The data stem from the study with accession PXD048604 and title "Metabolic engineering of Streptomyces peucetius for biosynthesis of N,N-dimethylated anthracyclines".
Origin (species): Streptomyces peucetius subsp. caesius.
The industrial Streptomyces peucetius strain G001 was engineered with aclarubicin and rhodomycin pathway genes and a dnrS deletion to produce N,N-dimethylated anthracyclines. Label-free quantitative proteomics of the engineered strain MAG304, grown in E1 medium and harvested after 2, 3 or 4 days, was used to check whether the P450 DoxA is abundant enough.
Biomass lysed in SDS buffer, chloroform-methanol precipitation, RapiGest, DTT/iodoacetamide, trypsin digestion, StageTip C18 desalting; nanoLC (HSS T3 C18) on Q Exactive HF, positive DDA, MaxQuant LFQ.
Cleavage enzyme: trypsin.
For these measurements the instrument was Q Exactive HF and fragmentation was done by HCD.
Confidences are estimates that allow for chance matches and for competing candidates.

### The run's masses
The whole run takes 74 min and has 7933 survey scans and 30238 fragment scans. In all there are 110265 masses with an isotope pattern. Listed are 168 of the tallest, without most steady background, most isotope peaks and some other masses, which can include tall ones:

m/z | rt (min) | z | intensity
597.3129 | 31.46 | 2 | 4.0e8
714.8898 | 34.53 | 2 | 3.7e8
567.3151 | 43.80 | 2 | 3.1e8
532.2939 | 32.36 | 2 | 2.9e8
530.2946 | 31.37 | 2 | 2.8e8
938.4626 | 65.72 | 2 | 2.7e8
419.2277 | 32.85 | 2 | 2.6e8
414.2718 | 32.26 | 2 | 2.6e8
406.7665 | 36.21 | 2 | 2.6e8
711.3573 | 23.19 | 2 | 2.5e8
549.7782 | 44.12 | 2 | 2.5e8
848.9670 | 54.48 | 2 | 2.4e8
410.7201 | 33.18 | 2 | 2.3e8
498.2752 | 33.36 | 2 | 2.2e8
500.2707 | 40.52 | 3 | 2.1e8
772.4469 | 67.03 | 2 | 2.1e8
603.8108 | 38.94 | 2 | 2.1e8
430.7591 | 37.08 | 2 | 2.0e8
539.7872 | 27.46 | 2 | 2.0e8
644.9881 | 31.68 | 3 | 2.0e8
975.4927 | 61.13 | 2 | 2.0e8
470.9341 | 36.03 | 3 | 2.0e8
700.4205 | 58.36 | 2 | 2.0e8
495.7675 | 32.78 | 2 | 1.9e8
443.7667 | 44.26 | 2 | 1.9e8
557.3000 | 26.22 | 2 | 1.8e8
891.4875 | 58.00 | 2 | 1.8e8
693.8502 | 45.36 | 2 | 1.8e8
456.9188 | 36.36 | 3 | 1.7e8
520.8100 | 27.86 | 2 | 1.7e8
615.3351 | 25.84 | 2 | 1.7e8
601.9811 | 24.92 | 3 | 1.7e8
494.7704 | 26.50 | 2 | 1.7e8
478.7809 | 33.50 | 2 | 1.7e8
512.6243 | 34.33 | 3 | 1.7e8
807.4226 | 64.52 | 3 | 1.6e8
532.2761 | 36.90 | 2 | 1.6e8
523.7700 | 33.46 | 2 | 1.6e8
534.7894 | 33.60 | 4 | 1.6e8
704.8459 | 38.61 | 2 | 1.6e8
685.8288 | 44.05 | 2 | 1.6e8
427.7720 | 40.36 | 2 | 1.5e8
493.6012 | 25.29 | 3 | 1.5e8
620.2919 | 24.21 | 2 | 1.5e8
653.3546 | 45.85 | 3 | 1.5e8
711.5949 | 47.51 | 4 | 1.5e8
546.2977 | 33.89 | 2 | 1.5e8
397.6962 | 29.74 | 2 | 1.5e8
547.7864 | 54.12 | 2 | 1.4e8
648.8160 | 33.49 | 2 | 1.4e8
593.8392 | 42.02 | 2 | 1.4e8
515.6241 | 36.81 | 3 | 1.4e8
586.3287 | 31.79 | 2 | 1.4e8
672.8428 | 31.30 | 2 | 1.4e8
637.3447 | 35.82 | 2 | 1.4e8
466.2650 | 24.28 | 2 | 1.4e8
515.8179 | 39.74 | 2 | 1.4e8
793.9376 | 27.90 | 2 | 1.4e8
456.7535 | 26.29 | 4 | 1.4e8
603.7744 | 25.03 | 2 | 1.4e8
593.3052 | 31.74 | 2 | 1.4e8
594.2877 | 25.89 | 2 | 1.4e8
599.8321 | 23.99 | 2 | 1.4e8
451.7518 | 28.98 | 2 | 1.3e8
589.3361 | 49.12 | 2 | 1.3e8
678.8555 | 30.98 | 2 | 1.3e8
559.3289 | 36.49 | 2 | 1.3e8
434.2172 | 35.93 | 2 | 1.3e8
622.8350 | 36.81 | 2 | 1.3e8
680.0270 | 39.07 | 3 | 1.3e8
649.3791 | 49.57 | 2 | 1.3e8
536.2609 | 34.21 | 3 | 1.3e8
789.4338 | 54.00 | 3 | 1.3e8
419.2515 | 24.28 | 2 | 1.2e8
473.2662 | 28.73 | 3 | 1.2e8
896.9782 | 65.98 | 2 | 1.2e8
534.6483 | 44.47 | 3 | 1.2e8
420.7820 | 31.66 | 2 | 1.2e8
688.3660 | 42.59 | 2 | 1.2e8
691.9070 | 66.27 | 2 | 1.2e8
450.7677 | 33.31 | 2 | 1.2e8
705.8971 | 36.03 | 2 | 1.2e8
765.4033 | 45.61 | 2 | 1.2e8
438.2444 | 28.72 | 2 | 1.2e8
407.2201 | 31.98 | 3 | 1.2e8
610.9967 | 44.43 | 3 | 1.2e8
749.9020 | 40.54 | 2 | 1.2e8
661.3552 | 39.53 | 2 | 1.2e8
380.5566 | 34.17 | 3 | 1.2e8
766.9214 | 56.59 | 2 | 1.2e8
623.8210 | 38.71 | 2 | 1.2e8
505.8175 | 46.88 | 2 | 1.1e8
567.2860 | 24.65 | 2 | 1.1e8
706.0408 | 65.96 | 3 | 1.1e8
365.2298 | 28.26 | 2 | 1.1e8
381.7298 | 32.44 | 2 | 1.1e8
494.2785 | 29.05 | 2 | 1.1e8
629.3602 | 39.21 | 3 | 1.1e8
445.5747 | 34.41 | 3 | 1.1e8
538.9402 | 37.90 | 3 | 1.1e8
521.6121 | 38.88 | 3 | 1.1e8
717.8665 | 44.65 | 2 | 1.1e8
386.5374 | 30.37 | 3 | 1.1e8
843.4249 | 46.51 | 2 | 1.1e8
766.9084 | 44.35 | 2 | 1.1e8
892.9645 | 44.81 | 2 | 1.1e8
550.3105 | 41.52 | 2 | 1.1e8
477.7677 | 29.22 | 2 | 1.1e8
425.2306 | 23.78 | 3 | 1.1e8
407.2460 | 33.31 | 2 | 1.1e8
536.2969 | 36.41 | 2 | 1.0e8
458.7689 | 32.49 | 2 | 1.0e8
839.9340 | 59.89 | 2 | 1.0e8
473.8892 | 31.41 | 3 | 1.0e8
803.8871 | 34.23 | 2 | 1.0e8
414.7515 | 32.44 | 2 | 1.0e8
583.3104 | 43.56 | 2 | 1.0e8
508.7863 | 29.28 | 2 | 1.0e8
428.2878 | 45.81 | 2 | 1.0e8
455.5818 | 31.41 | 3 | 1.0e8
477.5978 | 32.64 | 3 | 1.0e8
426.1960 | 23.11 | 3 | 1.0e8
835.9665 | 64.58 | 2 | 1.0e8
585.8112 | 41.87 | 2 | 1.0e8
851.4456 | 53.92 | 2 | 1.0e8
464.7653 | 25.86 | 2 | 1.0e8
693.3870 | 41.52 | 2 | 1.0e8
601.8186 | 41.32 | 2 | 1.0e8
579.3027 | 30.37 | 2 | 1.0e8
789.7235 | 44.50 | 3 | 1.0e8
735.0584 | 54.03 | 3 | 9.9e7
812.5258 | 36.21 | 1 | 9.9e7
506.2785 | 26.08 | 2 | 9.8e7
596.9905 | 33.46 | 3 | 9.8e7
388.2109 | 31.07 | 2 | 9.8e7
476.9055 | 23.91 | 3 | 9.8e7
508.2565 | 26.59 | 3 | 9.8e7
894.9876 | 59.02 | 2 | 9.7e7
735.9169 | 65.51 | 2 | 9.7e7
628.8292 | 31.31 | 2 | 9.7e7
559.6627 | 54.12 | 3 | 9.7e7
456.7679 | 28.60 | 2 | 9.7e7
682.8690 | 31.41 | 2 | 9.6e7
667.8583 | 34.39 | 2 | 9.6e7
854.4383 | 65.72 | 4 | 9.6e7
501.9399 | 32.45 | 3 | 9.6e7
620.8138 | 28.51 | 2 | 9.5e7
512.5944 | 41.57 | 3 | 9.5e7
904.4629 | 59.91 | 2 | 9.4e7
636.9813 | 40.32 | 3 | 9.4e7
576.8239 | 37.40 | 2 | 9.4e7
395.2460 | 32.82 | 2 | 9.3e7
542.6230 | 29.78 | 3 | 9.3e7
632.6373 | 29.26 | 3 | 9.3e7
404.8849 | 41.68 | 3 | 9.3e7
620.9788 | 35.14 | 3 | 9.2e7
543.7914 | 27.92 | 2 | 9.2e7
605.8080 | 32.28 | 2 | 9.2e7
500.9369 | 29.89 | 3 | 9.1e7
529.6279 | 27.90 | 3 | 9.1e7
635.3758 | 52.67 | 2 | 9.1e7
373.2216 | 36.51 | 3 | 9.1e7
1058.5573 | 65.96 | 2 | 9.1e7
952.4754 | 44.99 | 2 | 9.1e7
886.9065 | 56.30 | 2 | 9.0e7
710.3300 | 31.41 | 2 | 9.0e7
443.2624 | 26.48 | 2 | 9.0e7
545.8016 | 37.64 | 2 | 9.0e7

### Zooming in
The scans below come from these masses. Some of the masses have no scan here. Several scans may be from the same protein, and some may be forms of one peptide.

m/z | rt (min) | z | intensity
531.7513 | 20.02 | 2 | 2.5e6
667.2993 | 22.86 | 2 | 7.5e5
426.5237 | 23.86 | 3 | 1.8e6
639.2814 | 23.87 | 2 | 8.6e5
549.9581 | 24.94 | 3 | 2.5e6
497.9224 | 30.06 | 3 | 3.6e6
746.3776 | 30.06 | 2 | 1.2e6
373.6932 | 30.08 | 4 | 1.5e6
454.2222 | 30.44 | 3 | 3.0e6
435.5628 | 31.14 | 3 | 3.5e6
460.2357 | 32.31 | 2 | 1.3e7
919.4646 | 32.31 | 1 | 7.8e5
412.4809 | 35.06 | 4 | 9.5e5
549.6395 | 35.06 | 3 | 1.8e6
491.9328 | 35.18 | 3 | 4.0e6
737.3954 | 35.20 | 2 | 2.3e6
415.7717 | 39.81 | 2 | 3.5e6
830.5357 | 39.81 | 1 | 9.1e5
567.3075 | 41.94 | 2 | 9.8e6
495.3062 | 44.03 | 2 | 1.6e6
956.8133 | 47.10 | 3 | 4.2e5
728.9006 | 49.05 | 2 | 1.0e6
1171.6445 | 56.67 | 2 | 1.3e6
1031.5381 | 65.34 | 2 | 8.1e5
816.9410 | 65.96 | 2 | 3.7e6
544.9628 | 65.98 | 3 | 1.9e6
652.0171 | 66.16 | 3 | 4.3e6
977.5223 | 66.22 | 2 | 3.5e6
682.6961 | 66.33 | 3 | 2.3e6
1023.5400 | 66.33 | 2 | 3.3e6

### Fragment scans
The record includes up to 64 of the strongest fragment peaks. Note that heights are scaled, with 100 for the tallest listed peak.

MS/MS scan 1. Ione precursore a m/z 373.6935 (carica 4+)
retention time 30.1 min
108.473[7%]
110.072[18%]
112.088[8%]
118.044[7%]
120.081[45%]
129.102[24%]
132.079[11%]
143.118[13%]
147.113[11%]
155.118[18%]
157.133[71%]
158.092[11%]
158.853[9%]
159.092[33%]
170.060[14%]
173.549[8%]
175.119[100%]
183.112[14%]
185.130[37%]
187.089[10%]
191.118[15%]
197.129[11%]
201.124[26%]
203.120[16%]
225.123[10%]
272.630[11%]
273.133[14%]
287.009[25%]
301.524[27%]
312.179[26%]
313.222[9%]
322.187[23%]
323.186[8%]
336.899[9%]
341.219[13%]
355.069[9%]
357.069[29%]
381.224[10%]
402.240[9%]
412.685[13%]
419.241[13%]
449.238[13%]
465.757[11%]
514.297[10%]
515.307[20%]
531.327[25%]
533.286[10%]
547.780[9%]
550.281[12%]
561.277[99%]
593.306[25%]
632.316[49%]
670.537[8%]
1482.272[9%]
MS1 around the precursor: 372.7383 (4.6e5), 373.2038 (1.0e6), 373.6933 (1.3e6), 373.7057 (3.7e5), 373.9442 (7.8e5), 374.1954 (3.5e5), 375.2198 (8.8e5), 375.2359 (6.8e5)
Peptide call: IAVGVDLNC(cam)THHR
P(correct): 0.85
Next best: LAVGVDLNC(cam)THHR, probability 0.15
These differ only by I and L, which have the same mass.
Protein: Hotdog fold thioesterase (OGH68_08650, A0ABY6I733)
Assignments, taking the likeliest candidate: 110.07 imm. H | 112.09 imm. R-NH3 | 157.13 a2 | 158.09 y1-NH3 | 175.12 y1 | 185.13 b2 | 225.12 y3++ | 312.18 y2 | 313.22 a4 | 341.22 b4 | 412.69 y6++ | 449.24 y3 | 550.28 y4

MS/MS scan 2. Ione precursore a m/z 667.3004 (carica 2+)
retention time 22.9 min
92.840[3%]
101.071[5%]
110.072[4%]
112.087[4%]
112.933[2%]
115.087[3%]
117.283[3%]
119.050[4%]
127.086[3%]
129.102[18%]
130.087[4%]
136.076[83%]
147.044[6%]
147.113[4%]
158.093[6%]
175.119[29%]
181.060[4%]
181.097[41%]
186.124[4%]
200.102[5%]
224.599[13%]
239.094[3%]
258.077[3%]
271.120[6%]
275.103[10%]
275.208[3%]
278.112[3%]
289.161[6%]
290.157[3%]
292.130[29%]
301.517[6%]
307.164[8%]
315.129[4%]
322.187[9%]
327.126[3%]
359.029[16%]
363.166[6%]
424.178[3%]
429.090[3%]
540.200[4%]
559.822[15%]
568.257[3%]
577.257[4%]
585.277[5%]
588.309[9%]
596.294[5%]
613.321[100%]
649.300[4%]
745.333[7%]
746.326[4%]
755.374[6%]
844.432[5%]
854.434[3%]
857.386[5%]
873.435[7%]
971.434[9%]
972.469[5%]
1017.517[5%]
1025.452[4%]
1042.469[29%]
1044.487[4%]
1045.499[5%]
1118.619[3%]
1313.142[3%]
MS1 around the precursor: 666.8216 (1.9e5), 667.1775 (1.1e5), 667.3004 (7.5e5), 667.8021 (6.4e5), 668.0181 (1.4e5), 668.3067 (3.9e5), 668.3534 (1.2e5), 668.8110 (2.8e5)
Peptide call: YQANEDPH(cam)FR
P(correct): 0.75
Protein: Superoxide dismutase, Ni (sodN, A0ABY6IBF2), if the peptide is right
Assignments: 101.07 imm. Q | 110.07 imm. H | 112.09 imm. R-NH3 | 136.08 imm. Y | 158.09 y1-NH3 | 175.12 y1 | 200.10 internal QA | 275.10 b2-NH3 | 292.13 b2 | 315.13 internal ANE | 322.19 y2 | 363.17 b3 | 577.26 y9-NH3++ | 596.29 y4-NH3 | 613.32 y4 | 857.39 y6 | 971.43 y7 | 1025.45 y8-NH3 | 1042.47 y8

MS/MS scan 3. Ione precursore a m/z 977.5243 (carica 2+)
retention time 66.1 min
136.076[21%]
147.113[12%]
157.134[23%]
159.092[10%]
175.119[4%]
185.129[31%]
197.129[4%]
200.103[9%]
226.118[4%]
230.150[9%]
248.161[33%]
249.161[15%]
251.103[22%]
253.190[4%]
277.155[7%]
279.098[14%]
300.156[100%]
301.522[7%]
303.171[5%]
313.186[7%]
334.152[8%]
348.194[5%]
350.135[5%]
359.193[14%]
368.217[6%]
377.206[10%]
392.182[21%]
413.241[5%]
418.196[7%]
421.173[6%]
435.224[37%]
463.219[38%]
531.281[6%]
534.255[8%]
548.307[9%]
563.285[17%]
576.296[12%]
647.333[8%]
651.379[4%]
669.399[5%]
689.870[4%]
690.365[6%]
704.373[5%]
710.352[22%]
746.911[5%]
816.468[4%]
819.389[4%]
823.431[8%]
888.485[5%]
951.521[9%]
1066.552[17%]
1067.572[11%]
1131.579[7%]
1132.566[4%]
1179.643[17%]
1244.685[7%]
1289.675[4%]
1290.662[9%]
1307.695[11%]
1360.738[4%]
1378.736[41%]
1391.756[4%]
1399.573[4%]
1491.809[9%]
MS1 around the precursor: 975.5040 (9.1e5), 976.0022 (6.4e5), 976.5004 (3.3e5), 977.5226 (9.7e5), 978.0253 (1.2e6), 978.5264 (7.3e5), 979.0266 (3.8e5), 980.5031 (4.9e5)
Peptide call: ALDYIAQIDKIFWETK
P(correct): 0.99
Protein: Superoxide dismutase, Ni (sodN, A0ABY6IBF2)
Assignments: 136.08 imm. Y | 147.11 y1 | 157.13 a2 | 159.09 imm. W | 185.13 b2 | 200.10 internal AQ | 230.15 y2-H2O | 248.16 y2 | 249.16 internal YI-CO | 251.10 internal DY-CO | 277.16 internal YI | 279.10 internal DY | 300.16 b3 | 313.19 internal IAQ | 334.15 internal FW | 348.19 internal YIA | 359.19 y3-H2O | 377.21 y3 | 392.18 internal LDY | 435.22 a4 | 463.22 b4 | 548.31 a5 | 563.29 y4 | 576.30 b5 | 647.33 b6 | 689.87 y11++ | 690.37 y11++ iso1 | 710.35 y5 | 823.43 y6 | 888.49 b8 | 951.52 y7 | 1066.55 y8 | 1179.64 y9 | 1244.69 b11 | 1289.68 y10-H2O | 1290.66 y10-NH3 | 1307.70 y10 | 1360.74 y11-H2O | 1378.74 y11 | 1391.76 b12 | 1491.81 y12

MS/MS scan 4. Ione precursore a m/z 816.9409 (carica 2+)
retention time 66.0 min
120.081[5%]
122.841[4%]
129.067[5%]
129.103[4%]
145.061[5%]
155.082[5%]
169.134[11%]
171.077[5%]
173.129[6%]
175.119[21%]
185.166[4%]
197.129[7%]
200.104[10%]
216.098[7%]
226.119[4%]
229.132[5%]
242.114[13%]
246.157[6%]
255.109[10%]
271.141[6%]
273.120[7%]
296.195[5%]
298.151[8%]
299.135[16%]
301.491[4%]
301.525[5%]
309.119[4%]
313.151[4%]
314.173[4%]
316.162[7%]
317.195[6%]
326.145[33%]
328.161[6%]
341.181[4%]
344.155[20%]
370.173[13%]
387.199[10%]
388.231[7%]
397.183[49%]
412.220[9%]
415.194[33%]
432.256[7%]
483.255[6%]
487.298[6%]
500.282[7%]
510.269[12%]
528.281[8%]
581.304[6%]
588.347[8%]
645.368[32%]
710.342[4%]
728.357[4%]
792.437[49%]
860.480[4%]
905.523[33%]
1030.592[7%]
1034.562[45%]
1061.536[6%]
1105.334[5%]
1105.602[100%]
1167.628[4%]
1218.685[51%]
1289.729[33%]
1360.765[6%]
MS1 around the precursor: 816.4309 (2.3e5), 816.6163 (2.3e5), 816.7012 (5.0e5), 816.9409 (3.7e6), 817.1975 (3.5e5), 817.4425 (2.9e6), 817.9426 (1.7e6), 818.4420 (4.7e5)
Peptide call: SGAGAAIAELFGTVAAAR
P(correct): 0.99
Assignments: 120.08 imm. F | 129.07 internal GA | 145.06 b2 | 175.12 y1 | 200.10 internal AGA | 216.10 b3 | 229.13 y2-NH3 | 246.16 y2 | 255.11 b4-H2O | 271.14 internal AGAA | 273.12 b4 | 314.17 internal IAE | 316.16 a5 | 317.20 y3 | 326.15 b5-H2O | 344.16 b5 | 387.20 a6 | 388.23 y4 | 397.18 b6-H2O | 415.19 b6 | 487.30 y5 | 500.28 a7 | 510.27 b7-H2O | 528.28 b7 | 581.30 b8-H2O | 588.35 y6 | 645.37 y7 | 710.34 b9-H2O | 728.36 b9 | 792.44 y8 | 905.52 y9 | 1034.56 y10 | 1105.60 y11 | 1218.69 y12 | 1289.73 y13 | 1360.77 y14

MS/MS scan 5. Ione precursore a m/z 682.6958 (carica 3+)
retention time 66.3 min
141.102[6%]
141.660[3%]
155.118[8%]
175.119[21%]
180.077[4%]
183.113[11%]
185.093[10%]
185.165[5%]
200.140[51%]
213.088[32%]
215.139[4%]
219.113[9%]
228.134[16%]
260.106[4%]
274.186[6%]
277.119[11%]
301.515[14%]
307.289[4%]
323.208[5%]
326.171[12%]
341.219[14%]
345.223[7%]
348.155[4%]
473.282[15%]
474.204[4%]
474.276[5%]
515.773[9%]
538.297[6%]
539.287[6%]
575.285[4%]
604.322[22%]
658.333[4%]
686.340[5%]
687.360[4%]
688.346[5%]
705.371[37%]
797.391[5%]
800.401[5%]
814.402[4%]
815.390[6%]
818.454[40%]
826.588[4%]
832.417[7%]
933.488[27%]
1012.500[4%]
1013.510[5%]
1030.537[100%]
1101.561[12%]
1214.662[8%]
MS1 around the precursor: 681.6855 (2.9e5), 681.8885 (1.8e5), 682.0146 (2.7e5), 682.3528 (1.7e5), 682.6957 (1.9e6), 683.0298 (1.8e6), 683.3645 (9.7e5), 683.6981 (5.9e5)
Peptide call: NLLGSAFELAPDLTMQAVR
P(correct): 0.99
Assignments: 175.12 y1 | 185.09 internal PD-CO | 200.14 a2 | 213.09 internal PD | 215.14 internal LT | 219.11 internal AF | 228.13 b2 | 260.11 internal MQ | 274.19 y2 | 277.12 internal FE | 323.21 b3-H2O | 326.17 internal PDL | 341.22 b3 | 345.22 y3 | 348.16 internal AFE | 473.28 y4 | 515.77 y9++ | 538.30 b6-H2O | 539.29 b6-NH3 | 604.32 y5 | 686.34 b7-NH3 | 687.36 y6-H2O | 688.35 y6-NH3 | 705.37 y6 | 814.40 b8-H2O | 815.39 b8-NH3 | 818.45 y7 | 832.42 b8 | 933.49 y8 | 1013.51 y9-NH3 | 1030.54 y9 | 1101.56 y10 | 1214.66 y11

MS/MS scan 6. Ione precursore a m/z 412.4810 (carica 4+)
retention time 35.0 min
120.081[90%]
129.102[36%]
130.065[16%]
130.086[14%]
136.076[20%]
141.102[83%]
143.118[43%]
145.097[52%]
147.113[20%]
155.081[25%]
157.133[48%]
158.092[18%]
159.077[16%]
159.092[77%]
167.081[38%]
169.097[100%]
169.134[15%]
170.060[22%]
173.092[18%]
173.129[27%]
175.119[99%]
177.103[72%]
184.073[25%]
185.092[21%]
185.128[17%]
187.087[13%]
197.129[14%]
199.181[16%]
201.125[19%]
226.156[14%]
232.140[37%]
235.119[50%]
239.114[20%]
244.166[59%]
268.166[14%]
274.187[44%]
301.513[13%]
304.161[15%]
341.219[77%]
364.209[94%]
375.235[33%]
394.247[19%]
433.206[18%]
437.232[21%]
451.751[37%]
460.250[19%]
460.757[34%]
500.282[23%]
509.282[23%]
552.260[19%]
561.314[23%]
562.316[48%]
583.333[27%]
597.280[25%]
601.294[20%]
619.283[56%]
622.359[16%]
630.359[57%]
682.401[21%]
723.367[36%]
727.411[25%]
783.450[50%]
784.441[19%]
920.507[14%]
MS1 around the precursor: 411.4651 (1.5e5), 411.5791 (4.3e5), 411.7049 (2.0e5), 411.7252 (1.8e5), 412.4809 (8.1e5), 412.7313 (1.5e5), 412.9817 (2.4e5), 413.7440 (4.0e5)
Peptide call: SGLTAISPHTVTGLHR
P(correct): 0.90
Assignments: 158.09 y1-NH3 | 175.12 y1 | 451.75 y8-H2O++ | 460.76 y8++ | 500.28 y9-H2O++ | 509.28 y9++ | 583.33 y5 | 682.40 y6 | 783.45 y7 | 920.51 y8

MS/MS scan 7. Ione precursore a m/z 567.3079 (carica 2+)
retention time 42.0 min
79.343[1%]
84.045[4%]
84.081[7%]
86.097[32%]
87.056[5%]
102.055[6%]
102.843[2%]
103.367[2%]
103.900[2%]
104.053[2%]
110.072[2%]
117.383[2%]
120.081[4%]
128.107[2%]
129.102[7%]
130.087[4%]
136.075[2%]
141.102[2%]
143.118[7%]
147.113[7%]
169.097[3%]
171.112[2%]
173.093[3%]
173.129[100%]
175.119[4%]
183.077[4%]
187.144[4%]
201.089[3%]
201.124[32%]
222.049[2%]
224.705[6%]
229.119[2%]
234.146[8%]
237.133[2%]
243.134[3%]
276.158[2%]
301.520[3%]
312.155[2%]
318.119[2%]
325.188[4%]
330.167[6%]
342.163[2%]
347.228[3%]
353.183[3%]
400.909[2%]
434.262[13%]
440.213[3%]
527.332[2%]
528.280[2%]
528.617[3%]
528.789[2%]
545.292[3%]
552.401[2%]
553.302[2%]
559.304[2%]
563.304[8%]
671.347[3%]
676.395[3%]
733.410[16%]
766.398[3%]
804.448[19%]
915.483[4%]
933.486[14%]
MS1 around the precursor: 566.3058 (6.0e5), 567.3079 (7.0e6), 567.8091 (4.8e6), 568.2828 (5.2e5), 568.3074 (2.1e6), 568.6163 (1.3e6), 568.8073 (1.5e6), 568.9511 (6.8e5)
Peptide call: SLEAGLESLSK
P(correct): 0.99
Assignments: 84.05 imm. E-H2O | 84.08 imm. K-NH3 | 86.10 imm. L/I | 102.06 imm. E | 129.10 y1-H2O | 130.09 y1-NH3 | 143.12 internal GL-CO | 147.11 y1 | 171.11 internal GL | 173.09 internal EA-CO | 173.13 a2 | 183.08 internal EA-H2O | 201.09 internal EA | 201.12 b2 | 234.15 y2 | 243.13 internal LE | 312.16 b3-H2O | 330.17 b3 | 347.23 y3 | 434.26 y4 | 440.21 b5-H2O | 545.29 y5-H2O | 553.30 b6-H2O | 563.30 y5 | 676.40 y6 | 733.41 y7 | 804.45 y8 | 915.48 y9-H2O | 933.49 y9

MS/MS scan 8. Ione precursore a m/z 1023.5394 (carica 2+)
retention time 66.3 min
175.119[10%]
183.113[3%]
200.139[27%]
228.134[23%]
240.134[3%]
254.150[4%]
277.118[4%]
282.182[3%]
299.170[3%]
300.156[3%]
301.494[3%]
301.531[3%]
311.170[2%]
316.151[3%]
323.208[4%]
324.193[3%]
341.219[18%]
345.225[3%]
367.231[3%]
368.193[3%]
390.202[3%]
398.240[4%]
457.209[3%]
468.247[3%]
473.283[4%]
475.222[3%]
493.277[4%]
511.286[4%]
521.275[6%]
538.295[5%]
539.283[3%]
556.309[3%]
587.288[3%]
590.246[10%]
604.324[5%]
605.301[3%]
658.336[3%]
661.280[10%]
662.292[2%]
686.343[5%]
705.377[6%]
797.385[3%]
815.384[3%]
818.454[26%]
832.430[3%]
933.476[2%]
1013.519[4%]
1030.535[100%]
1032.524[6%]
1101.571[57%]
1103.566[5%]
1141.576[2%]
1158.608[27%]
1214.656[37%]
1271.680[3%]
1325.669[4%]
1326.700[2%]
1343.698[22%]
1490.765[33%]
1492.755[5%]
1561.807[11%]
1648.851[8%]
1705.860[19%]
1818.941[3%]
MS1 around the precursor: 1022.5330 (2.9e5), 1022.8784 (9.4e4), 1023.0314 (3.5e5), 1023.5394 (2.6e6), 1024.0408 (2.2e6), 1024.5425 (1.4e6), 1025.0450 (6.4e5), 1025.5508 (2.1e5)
The same neutral mass as scan 5, at another charge and at about the same time. The peaks in common include scan 5's y4, y5, y6, y7, y8, y9, y10 and y11.
Peptide call: NLLGSAFELAPDLTMQAVR
P(correct): 0.99
Assignments: 175.12 y1 | 200.14 a2 | 228.13 b2 | 277.12 internal FE | 282.18 internal LAP | 299.17 internal QAV | 323.21 b3-H2O | 324.19 b3-NH3 | 341.22 b3 | 345.23 y3 | 390.20 internal FEL | 398.24 b4 | 468.25 b5-NH3 | 473.28 y4 | 538.30 b6-H2O | 539.28 b6-NH3 | 556.31 b6 | 604.32 y5 | 705.38 y6 | 818.45 y7 | 933.48 y8 | 1030.54 y9 | 1101.57 y10 | 1214.66 y11 | 1343.70 y12 | 1490.77 y13 | 1561.81 y14 | 1648.85 y15 | 1705.86 y16 | 1818.94 y17

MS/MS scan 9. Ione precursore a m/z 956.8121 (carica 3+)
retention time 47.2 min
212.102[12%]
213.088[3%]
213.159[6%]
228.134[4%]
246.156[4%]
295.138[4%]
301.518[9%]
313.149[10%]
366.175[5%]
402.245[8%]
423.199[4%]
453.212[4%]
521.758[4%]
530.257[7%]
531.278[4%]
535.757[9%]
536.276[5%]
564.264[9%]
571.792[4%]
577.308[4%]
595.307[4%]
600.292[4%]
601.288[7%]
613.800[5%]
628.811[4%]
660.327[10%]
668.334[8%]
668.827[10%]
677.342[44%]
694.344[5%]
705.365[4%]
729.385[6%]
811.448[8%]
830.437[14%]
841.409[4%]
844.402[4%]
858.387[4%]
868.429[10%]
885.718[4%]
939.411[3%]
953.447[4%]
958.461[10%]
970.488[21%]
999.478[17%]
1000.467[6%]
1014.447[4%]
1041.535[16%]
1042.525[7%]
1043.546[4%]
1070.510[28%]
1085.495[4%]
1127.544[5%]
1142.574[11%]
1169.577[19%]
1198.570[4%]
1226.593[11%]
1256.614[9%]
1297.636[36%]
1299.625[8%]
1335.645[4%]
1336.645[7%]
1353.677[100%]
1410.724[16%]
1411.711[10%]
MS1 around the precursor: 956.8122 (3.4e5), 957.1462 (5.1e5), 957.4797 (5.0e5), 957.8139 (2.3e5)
Peptide call: unknown

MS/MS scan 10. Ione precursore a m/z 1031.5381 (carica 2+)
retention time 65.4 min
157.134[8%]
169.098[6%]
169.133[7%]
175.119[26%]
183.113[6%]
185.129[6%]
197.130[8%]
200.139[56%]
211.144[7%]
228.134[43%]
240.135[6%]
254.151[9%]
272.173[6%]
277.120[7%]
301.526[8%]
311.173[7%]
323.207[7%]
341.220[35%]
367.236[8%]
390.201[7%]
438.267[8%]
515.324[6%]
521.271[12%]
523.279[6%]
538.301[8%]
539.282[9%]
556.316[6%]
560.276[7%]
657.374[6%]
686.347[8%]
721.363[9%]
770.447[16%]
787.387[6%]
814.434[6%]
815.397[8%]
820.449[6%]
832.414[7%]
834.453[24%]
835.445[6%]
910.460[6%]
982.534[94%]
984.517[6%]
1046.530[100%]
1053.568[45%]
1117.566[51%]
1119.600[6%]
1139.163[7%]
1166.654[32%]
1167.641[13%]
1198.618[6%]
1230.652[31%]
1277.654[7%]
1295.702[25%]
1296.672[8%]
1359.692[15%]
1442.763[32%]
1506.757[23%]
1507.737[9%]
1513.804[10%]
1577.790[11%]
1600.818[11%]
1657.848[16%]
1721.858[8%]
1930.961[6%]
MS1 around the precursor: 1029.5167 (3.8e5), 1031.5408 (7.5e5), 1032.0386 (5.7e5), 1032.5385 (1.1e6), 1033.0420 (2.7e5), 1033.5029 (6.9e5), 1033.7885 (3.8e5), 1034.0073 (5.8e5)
Relative to scan 5, the neutral mass is about 16.00 Da heavier. Recurring here: scan 5's b2, b3, b8 and y1. Moved by the same mass: that scan's y6 to 721.36, y7 to 834.45, y9 to 1046.53, y10 to 1117.57, y11 to 1230.65.
Peptide call: NLLGSAFELAPDLTM(ox)QAVR
P(correct): 0.99
Assignments: 157.13 internal LA-CO | 169.10 internal AP | 175.12 y1 | 185.13 internal LA | 200.14 a2 | 228.13 b2 | 277.12 internal FE | 323.21 b3-H2O | 341.22 b3 | 390.20 internal FEL | 538.30 b6-H2O | 539.28 b6-NH3 | 556.32 b6 | 686.35 b7-NH3 | 721.36 y6 | 770.45 y7-CH4SO | 815.40 b8-NH3 | 832.41 b8 | 834.45 y7 | 982.53 y9-CH4SO | 1046.53 y9 | 1053.57 y10-CH4SO | 1117.57 y10 | 1166.65 y11-CH4SO | 1230.65 y11 | 1295.70 y12-CH4SO | 1359.69 y12 | 1442.76 b14 | 1506.76 y13 | 1513.80 y14-CH4SO | 1577.79 y14 | 1657.85 y16-CH4SO | 1721.86 y16

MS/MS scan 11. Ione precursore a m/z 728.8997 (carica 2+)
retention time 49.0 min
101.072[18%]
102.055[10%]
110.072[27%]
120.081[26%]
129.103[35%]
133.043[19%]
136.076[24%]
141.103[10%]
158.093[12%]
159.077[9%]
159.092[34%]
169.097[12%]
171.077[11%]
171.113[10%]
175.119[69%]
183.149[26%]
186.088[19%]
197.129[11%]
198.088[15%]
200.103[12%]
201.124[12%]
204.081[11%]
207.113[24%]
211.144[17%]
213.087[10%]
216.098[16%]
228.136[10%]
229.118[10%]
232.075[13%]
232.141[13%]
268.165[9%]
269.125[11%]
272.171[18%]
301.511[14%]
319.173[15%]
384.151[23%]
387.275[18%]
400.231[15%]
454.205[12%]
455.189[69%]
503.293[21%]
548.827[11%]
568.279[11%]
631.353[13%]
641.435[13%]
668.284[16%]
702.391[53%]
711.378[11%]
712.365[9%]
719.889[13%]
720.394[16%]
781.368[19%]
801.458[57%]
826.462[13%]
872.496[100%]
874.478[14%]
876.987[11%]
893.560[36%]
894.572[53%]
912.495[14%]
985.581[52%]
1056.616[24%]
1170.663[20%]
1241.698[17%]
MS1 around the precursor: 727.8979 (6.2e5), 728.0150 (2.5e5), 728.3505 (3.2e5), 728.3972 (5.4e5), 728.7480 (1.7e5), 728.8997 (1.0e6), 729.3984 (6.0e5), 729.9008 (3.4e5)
Peptide call: QSANALAVAQALSGR
P(correct): 0.99
Assignments: 101.07 a1 | 158.09 y1-NH3 | 159.08 internal SA | 171.11 internal AV | 175.12 y1 | 186.09 internal AN | 198.09 b2-H2O | 200.10 internal AQ | 201.12 internal LS | 216.10 b2 | 232.14 y2 | 269.13 b3-H2O | 319.17 y3 | 384.15 b4-NH3 | 454.21 b5-H2O | 455.19 b5-NH3 | 503.29 y5 | 631.35 y6 | 702.39 y7 | 719.89 precursor-H2O++ | 720.39 precursor-H2O++ iso1 | 801.46 y8 | 872.50 y9 | 985.58 y10 | 1056.62 y11 | 1170.66 y12 | 1241.70 y13

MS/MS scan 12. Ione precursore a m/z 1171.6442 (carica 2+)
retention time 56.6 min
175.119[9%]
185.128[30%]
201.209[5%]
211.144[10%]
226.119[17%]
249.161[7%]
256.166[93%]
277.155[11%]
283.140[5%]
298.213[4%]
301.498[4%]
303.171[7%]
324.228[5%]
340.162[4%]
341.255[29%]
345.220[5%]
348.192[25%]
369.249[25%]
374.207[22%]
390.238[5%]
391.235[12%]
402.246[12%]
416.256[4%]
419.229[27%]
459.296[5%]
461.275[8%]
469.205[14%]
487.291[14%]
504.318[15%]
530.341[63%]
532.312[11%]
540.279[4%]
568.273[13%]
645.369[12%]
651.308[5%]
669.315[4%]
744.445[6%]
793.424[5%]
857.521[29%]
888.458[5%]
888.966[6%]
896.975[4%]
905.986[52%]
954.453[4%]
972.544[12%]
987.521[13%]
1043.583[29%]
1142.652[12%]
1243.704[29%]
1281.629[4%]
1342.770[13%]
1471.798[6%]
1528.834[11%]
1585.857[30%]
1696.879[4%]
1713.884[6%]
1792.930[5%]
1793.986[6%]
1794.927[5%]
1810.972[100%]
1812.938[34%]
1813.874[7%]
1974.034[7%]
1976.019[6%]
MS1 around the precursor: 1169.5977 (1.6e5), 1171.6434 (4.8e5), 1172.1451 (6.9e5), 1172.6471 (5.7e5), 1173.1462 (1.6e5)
Peptide call: unknown

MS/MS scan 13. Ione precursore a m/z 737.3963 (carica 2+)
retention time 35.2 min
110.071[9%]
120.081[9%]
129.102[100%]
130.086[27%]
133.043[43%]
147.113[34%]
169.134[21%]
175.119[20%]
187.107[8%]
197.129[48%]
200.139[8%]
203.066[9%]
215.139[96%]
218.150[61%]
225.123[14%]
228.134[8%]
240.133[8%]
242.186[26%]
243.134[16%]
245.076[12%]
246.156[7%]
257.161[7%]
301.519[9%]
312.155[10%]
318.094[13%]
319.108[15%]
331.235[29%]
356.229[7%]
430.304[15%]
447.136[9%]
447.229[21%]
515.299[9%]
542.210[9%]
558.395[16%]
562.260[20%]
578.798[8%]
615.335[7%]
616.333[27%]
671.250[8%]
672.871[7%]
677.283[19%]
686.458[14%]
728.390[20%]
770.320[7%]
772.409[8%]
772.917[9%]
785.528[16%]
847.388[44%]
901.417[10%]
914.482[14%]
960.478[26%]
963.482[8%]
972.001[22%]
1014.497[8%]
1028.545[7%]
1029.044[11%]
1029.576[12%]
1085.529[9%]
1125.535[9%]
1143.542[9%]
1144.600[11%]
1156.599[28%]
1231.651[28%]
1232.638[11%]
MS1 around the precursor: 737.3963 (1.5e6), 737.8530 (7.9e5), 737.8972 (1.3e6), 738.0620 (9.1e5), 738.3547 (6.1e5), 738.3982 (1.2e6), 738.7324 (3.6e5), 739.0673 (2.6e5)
Peptide call: ELSDDEVQKVIAK
P(correct): 0.99
Protein: GatB/YqeY domain-containing protein (OGH68_20005, A0ABY6IC18)
Assignments: 129.10 y1-H2O | 130.09 y1-NH3 | 147.11 y1 | 200.14 y2-H2O | 203.07 internal SD | 215.14 a2 | 218.15 y2 | 225.12 b2-H2O | 228.13 internal VQ | 243.13 b2 | 245.08 internal DE | 257.16 internal QK | 312.16 b3-H2O | 318.09 internal SDD | 331.24 y3 | 356.23 internal VQK | 430.30 y4 | 447.14 internal SDDE | 515.30 y9++ | 542.21 b5-H2O | 558.40 y5 | 616.33 y11++ | 671.25 b6-H2O | 672.87 y12++ | 686.46 y6 | 728.39 precursor-H2O++ | 770.32 b7-H2O | 785.53 y7 | 1125.54 b10-H2O | 1143.54 b10 | 1231.65 y11

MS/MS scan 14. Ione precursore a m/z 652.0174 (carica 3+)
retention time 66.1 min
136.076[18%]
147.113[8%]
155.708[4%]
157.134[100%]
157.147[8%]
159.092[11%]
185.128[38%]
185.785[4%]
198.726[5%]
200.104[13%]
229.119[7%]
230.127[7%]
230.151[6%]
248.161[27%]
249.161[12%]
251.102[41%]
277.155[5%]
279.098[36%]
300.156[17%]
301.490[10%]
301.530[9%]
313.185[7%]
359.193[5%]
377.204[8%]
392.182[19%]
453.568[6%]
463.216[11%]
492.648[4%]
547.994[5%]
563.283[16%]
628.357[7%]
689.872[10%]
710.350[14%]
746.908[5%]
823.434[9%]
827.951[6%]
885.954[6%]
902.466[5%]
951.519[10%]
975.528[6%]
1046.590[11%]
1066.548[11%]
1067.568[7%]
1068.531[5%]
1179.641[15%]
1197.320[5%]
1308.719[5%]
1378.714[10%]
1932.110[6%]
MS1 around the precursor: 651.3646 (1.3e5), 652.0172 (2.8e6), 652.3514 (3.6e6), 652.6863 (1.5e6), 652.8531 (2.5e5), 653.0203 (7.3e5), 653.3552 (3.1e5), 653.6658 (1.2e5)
The same neutral mass as scan 3, in a different charge state and at about the same time. Recurring here: that scan's y2, y3, y4, y5, y6, y8, y9 and y11++.
Peptide call: ALDYIAQIDKIFWETK
P(correct): 0.99
Protein: Superoxide dismutase, Ni (sodN, A0ABY6IBF2)
Assignments: 136.08 imm. Y | 147.11 y1 | 157.13 a2 | 159.09 imm. W | 185.13 b2 | 200.10 internal AQ | 229.12 internal LD | 230.15 y2-H2O | 248.16 y2 | 249.16 internal YI-CO | 251.10 internal DY-CO | 277.16 internal YI | 279.10 internal DY | 300.16 b3 | 313.19 internal IAQ | 359.19 y3-H2O | 377.20 y3 | 392.18 internal LDY | 463.22 b4 | 563.28 y4 | 689.87 y11++ | 710.35 y5 | 823.43 y6 | 827.95 y13++ | 1066.55 y8 | 1179.64 y9

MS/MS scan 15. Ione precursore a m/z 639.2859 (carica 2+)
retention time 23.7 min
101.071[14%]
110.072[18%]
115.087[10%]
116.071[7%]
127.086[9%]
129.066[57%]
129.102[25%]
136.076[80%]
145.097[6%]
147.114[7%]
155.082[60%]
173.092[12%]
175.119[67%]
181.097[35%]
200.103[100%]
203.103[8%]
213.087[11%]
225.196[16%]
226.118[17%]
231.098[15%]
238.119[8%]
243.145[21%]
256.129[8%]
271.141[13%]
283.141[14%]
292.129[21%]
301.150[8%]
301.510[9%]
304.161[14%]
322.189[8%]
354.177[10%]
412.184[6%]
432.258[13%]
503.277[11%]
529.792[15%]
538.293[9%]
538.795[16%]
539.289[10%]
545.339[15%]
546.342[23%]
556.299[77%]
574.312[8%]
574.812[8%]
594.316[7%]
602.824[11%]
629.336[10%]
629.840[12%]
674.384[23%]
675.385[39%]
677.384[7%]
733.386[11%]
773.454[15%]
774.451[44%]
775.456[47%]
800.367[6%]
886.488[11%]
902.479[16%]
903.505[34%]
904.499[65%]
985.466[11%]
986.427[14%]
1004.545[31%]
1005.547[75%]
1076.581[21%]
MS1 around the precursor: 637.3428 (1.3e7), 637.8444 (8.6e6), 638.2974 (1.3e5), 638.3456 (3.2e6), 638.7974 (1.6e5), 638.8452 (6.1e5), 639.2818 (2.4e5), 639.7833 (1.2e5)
Peptide call: YQAN(deam)EDPHFR
P(correct): 0.85
Protein: Superoxide dismutase, Ni (sodN, A0ABY6IBF2)
Assignments: 101.07 imm. Q | 110.07 imm. H | 136.08 imm. Y | 175.12 y1 | 292.13 b2 | 322.19 y2 | 556.30 y4 | 800.37 y6 | 986.43 y8

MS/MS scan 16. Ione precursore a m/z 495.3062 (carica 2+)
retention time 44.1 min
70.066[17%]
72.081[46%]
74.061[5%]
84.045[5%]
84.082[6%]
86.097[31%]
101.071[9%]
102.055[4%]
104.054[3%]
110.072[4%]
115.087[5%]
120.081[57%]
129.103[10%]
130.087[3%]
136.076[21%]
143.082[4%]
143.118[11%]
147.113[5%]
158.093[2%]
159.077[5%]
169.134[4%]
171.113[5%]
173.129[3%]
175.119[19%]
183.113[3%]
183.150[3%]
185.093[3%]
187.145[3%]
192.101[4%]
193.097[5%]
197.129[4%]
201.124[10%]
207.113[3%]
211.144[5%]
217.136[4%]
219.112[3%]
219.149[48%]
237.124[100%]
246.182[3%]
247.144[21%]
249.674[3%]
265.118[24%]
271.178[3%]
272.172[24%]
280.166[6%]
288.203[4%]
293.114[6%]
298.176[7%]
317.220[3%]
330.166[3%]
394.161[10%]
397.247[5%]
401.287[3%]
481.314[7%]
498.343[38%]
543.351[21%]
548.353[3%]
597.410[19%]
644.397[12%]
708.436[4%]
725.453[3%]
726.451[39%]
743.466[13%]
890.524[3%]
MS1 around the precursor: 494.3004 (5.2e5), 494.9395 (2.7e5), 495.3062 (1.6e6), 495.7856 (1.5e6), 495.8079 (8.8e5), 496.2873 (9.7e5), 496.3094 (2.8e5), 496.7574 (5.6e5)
Peptide call: VFVTPSLVK
P(correct): 0.99
Assignments: 70.07 imm. P | 72.08 imm. V | 74.06 imm. T | 84.08 imm. K-NH3 | 86.10 imm. L/I | 120.08 imm. F | 129.10 y1-H2O | 130.09 y1-NH3 | 147.11 y1 | 173.13 internal VT-CO | 183.11 internal VT-H2O | 185.09 internal PS | 201.12 internal VT | 219.15 a2 | 246.18 y2 | 247.14 b2 | 280.17 internal VTP-H2O | 298.18 internal VTP | 397.25 internal PSLV | 543.35 y5 | 644.40 y6 | 725.45 y7-H2O | 743.47 y7

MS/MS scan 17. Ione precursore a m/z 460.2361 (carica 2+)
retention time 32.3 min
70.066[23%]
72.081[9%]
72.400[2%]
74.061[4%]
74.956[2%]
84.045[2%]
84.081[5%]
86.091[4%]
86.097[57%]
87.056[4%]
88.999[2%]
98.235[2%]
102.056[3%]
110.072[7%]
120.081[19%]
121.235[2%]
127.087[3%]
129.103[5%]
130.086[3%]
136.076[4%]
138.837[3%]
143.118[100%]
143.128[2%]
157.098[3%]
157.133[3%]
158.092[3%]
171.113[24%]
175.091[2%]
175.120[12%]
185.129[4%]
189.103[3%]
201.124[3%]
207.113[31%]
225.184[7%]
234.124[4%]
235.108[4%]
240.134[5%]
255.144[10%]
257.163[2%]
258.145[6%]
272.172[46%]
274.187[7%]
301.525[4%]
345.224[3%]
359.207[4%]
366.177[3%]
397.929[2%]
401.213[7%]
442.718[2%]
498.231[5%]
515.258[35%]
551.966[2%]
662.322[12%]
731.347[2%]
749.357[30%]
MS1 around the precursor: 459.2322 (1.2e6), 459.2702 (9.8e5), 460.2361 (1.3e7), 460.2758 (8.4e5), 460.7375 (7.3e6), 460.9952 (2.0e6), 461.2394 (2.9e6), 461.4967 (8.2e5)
Peptide call: GLSFNEPR
P(correct): 0.99
Assignments: 70.07 imm. P | 84.05 imm. E-H2O | 86.10 imm. L/I | 87.06 imm. N | 102.06 imm. E | 120.08 imm. F | 143.12 a2 | 158.09 y1-NH3 | 171.11 b2 | 175.12 y1 | 201.12 internal LS | 207.11 internal SF-CO | 235.11 internal SF | 240.13 b3-H2O | 255.14 y2-NH3 | 258.15 b3 | 272.17 y2 | 366.18 y6-H2O++ | 401.21 y3 | 498.23 y4-NH3 | 515.26 y4 | 662.32 y5 | 731.35 y6-H2O | 749.36 y6

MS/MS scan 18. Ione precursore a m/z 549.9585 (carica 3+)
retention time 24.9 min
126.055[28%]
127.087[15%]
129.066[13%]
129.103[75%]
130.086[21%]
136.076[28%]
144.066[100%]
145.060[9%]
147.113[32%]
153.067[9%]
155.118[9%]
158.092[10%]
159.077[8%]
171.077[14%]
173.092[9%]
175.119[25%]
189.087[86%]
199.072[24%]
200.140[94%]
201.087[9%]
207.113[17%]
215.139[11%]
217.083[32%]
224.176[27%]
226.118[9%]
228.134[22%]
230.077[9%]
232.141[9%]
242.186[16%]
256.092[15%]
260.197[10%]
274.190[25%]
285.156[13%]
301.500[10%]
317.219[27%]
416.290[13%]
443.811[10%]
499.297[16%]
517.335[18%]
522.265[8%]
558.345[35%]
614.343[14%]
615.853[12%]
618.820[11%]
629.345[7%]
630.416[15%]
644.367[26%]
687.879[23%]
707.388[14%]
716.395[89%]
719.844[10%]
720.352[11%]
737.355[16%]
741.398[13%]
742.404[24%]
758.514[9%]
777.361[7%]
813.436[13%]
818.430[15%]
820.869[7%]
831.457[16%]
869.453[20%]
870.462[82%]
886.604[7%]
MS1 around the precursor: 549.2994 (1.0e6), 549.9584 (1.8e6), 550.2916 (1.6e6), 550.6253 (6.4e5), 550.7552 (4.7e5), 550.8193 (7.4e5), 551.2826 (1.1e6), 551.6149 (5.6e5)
Peptide call: none found

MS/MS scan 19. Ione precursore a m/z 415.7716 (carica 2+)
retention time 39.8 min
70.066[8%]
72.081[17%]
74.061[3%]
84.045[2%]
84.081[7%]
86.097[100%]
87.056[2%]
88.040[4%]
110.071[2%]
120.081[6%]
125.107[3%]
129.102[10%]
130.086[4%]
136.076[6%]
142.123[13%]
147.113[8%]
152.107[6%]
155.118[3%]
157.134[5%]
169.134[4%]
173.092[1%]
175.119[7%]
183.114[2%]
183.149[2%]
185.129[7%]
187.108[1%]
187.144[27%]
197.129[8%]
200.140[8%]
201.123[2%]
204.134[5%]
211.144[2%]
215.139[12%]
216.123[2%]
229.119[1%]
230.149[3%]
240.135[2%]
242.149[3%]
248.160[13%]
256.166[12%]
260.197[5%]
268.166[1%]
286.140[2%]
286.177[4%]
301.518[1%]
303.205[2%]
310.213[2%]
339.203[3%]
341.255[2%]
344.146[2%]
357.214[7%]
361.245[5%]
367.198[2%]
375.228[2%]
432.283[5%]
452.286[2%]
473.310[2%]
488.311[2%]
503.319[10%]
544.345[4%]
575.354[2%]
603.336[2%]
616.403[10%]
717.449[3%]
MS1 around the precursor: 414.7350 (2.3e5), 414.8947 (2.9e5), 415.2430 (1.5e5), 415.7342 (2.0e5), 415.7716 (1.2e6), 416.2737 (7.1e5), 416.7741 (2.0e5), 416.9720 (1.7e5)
Peptide call: LTLAAITK
P(correct): 0.99
Protein: GatB/YqeY domain-containing protein (OGH68_20005, A0ABY6IC18)
Assignments: 74.06 imm. T | 84.08 imm. K-NH3 | 86.10 imm. L/I | 129.10 y1-H2O | 130.09 y1-NH3 | 147.11 y1 | 157.13 internal LA-CO | 185.13 internal LA | 187.14 a2 | 197.13 b2-H2O | 215.14 b2 | 230.15 y2-H2O | 248.16 y2 | 256.17 internal LAA | 268.17 internal TLA-H2O | 286.18 internal TLA | 310.21 b3-H2O | 357.21 internal TLAA | 361.25 y3 | 432.28 y4 | 452.29 b5-H2O | 503.32 y5 | 616.40 y6 | 717.45 y7
Likely interfering peptide: DGLAGLVGK [z=2] - 204.13 y2 | 286.14 b3 | 303.21 y3 | 473.31 y5 | 544.35 y6

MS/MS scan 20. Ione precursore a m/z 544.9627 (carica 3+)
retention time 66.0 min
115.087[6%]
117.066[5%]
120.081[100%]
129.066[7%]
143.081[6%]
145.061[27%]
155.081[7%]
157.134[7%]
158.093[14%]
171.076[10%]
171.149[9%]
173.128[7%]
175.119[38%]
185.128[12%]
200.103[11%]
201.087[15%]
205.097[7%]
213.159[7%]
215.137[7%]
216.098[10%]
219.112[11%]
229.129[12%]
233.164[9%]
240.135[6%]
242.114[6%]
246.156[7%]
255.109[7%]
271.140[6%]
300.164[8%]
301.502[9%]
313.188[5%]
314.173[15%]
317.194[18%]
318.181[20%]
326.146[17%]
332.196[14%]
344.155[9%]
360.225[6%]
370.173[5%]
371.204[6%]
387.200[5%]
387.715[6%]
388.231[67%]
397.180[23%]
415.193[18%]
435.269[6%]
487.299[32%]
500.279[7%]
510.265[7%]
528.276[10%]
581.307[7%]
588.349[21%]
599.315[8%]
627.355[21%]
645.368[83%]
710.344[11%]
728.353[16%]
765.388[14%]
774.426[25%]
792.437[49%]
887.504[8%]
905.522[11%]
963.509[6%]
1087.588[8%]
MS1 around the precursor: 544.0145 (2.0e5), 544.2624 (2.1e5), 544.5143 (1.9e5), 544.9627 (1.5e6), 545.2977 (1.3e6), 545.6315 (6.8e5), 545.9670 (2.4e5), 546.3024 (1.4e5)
Same neutral mass as scan 4, in a different charge state and at about the same time. The peaks in common include that scan's y2, y3, y4, y5, y6, y7, y8 and y9.
Peptide call: SGAGAAIAELFGTVAAAR
P(correct): 0.99
Assignments: 115.09 internal AA-CO | 117.07 a2 | 120.08 imm. F | 129.07 internal GA | 143.08 internal AA | 145.06 b2 | 157.13 internal AI-CO | 158.09 y1-NH3 | 175.12 y1 | 185.13 internal AI | 200.10 internal AGA | 201.09 internal AE | 205.10 internal FG | 216.10 b3 | 229.13 y2-NH3 | 246.16 y2 | 255.11 b4-H2O | 271.14 internal AGAA | 300.16 y3-NH3 | 313.19 internal GAAI | 314.17 internal IAE | 317.19 y3 | 318.18 internal LFG | 326.15 b5-H2O | 344.16 b5 | 371.20 y4-NH3 | 387.20 a6 | 387.72 y8-H2O++ | 388.23 y4 | 397.18 b6-H2O | 415.19 b6 | 487.30 y5 | 500.28 a7 | 510.27 b7-H2O | 528.28 b7 | 581.31 b8-H2O | 588.35 y6 | 599.32 b8 | 627.36 y7-H2O | 645.37 y7 | 710.34 b9-H2O | 728.35 b9 | 774.43 y8-H2O | 792.44 y8 | 887.50 y9-H2O | 905.52 y9 | 1087.59 y11-H2O

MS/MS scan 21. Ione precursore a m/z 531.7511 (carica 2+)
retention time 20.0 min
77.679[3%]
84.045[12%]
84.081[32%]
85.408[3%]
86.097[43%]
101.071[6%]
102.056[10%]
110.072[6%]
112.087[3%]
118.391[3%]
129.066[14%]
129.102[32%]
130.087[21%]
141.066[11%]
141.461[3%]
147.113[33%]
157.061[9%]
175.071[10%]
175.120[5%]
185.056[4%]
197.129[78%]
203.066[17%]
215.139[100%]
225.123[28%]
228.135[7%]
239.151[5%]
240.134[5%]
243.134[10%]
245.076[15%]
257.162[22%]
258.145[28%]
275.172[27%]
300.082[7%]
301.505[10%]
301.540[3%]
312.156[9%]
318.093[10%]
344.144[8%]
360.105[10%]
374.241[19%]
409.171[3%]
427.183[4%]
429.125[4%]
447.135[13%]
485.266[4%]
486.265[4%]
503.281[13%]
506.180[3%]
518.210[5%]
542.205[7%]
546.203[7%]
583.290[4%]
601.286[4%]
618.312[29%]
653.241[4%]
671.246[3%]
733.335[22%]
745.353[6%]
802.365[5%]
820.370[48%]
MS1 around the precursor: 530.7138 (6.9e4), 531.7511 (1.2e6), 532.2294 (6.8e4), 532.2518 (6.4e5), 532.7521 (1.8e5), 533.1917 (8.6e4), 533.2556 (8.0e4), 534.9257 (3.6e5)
Relative to scan 13, the neutral mass is about 411.29 Da lighter. The peaks in common include that scan's b2 and y1. Moved by the same mass: that scan's y6 to 275.17 (y2 here), y7 to 374.24 (y3 here), y11 to 820.37 (y7 here).
Peptide call: ELSDDEVQK
P(correct): 0.99
Protein: GatB/YqeY domain-containing protein (OGH68_20005, A0ABY6IC18)
Assignments: 84.05 imm. E-H2O | 84.08 imm. K-NH3 | 86.10 imm. L/I | 101.07 imm. Q | 102.06 a1 | 129.10 y1-H2O | 130.09 y1-NH3 | 147.11 y1 | 175.07 internal SD-CO | 185.06 internal SD-H2O | 203.07 internal SD | 215.14 a2 | 225.12 b2-H2O | 228.14 internal VQ | 243.13 b2 | 245.08 internal DE | 257.16 y2-H2O | 258.15 y2-NH3 | 275.17 y2 | 300.08 internal SDD-H2O | 312.16 b3-H2O | 318.09 internal SDD | 344.14 internal DEV | 360.11 internal DDE | 374.24 y3 | 427.18 b4-H2O | 447.14 internal SDDE | 503.28 y4 | 542.21 b5-H2O | 601.29 y5-NH3 | 618.31 y5 | 671.25 b6-H2O | 733.34 y6 | 802.37 y7-H2O | 820.37 y7

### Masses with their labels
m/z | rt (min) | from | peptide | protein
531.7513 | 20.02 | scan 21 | ELSDDEVQK | GatB/YqeY domain-containing protein (A0ABY6IC18)
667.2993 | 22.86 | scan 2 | YQANEDPH(cam)FR (uncertain) | sodN, if the peptide is right
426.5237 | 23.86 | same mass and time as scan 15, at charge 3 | YQAN(deam)EDPHFR | sodN
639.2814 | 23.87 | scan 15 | YQAN(deam)EDPHFR | sodN
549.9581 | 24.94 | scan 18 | unknown | -
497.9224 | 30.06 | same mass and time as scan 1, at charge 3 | IAVGVDLNC(cam)THHR | Hotdog fold thioesterase (A0ABY6I733)
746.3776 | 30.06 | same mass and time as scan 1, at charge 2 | IAVGVDLNC(cam)THHR | Hotdog fold thioesterase (A0ABY6I733)
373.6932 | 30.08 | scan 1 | IAVGVDLNC(cam)THHR | Hotdog fold thioesterase (A0ABY6I733)
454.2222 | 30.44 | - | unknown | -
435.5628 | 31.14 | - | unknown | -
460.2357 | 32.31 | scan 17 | GLSFNEPR | -
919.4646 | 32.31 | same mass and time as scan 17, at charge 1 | GLSFNEPR | -
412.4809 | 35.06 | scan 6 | SGLTAISPHTVTGLHR | -
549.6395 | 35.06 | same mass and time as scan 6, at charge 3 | SGLTAISPHTVTGLHR | -
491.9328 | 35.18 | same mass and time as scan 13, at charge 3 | ELSDDEVQKVIAK | GatB/YqeY domain-containing protein (A0ABY6IC18)
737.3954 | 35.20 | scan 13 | ELSDDEVQKVIAK | GatB/YqeY domain-containing protein (A0ABY6IC18)
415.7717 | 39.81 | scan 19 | LTLAAITK | GatB/YqeY domain-containing protein (A0ABY6IC18)
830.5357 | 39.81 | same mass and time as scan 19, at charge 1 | LTLAAITK | GatB/YqeY domain-containing protein (A0ABY6IC18)
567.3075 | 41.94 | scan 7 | SLEAGLESLSK | -
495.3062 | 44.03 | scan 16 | VFVTPSLVK | -
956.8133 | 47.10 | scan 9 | unknown | -
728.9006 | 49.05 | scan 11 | QSANALAVAQALSGR | -
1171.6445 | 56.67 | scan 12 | unknown | -
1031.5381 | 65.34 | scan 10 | NLLGSAFELAPDLTM(ox)QAVR | -
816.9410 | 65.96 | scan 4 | SGAGAAIAELFGTVAAAR | -
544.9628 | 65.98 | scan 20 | SGAGAAIAELFGTVAAAR | -
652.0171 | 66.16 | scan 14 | ALDYIAQIDKIFWETK | sodN
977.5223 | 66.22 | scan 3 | ALDYIAQIDKIFWETK | sodN
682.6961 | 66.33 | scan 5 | NLLGSAFELAPDLTMQAVR | -
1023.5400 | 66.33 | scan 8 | NLLGSAFELAPDLTMQAVR | -

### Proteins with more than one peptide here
- Scans 3, 14 and 15: 2 peptides of Superoxide dismutase, Ni (sodN, A0ABY6IBF2). These scans cover residues 42-51 and 114-129 of its 131 residues. Scan 2 may belong here too.
- Scans 13, 19 and 21: 3 peptides of GatB/YqeY domain-containing protein (OGH68_20005, A0ABY6IC18). These scans cover residues 29-36 and 46-58 of its 154 residues.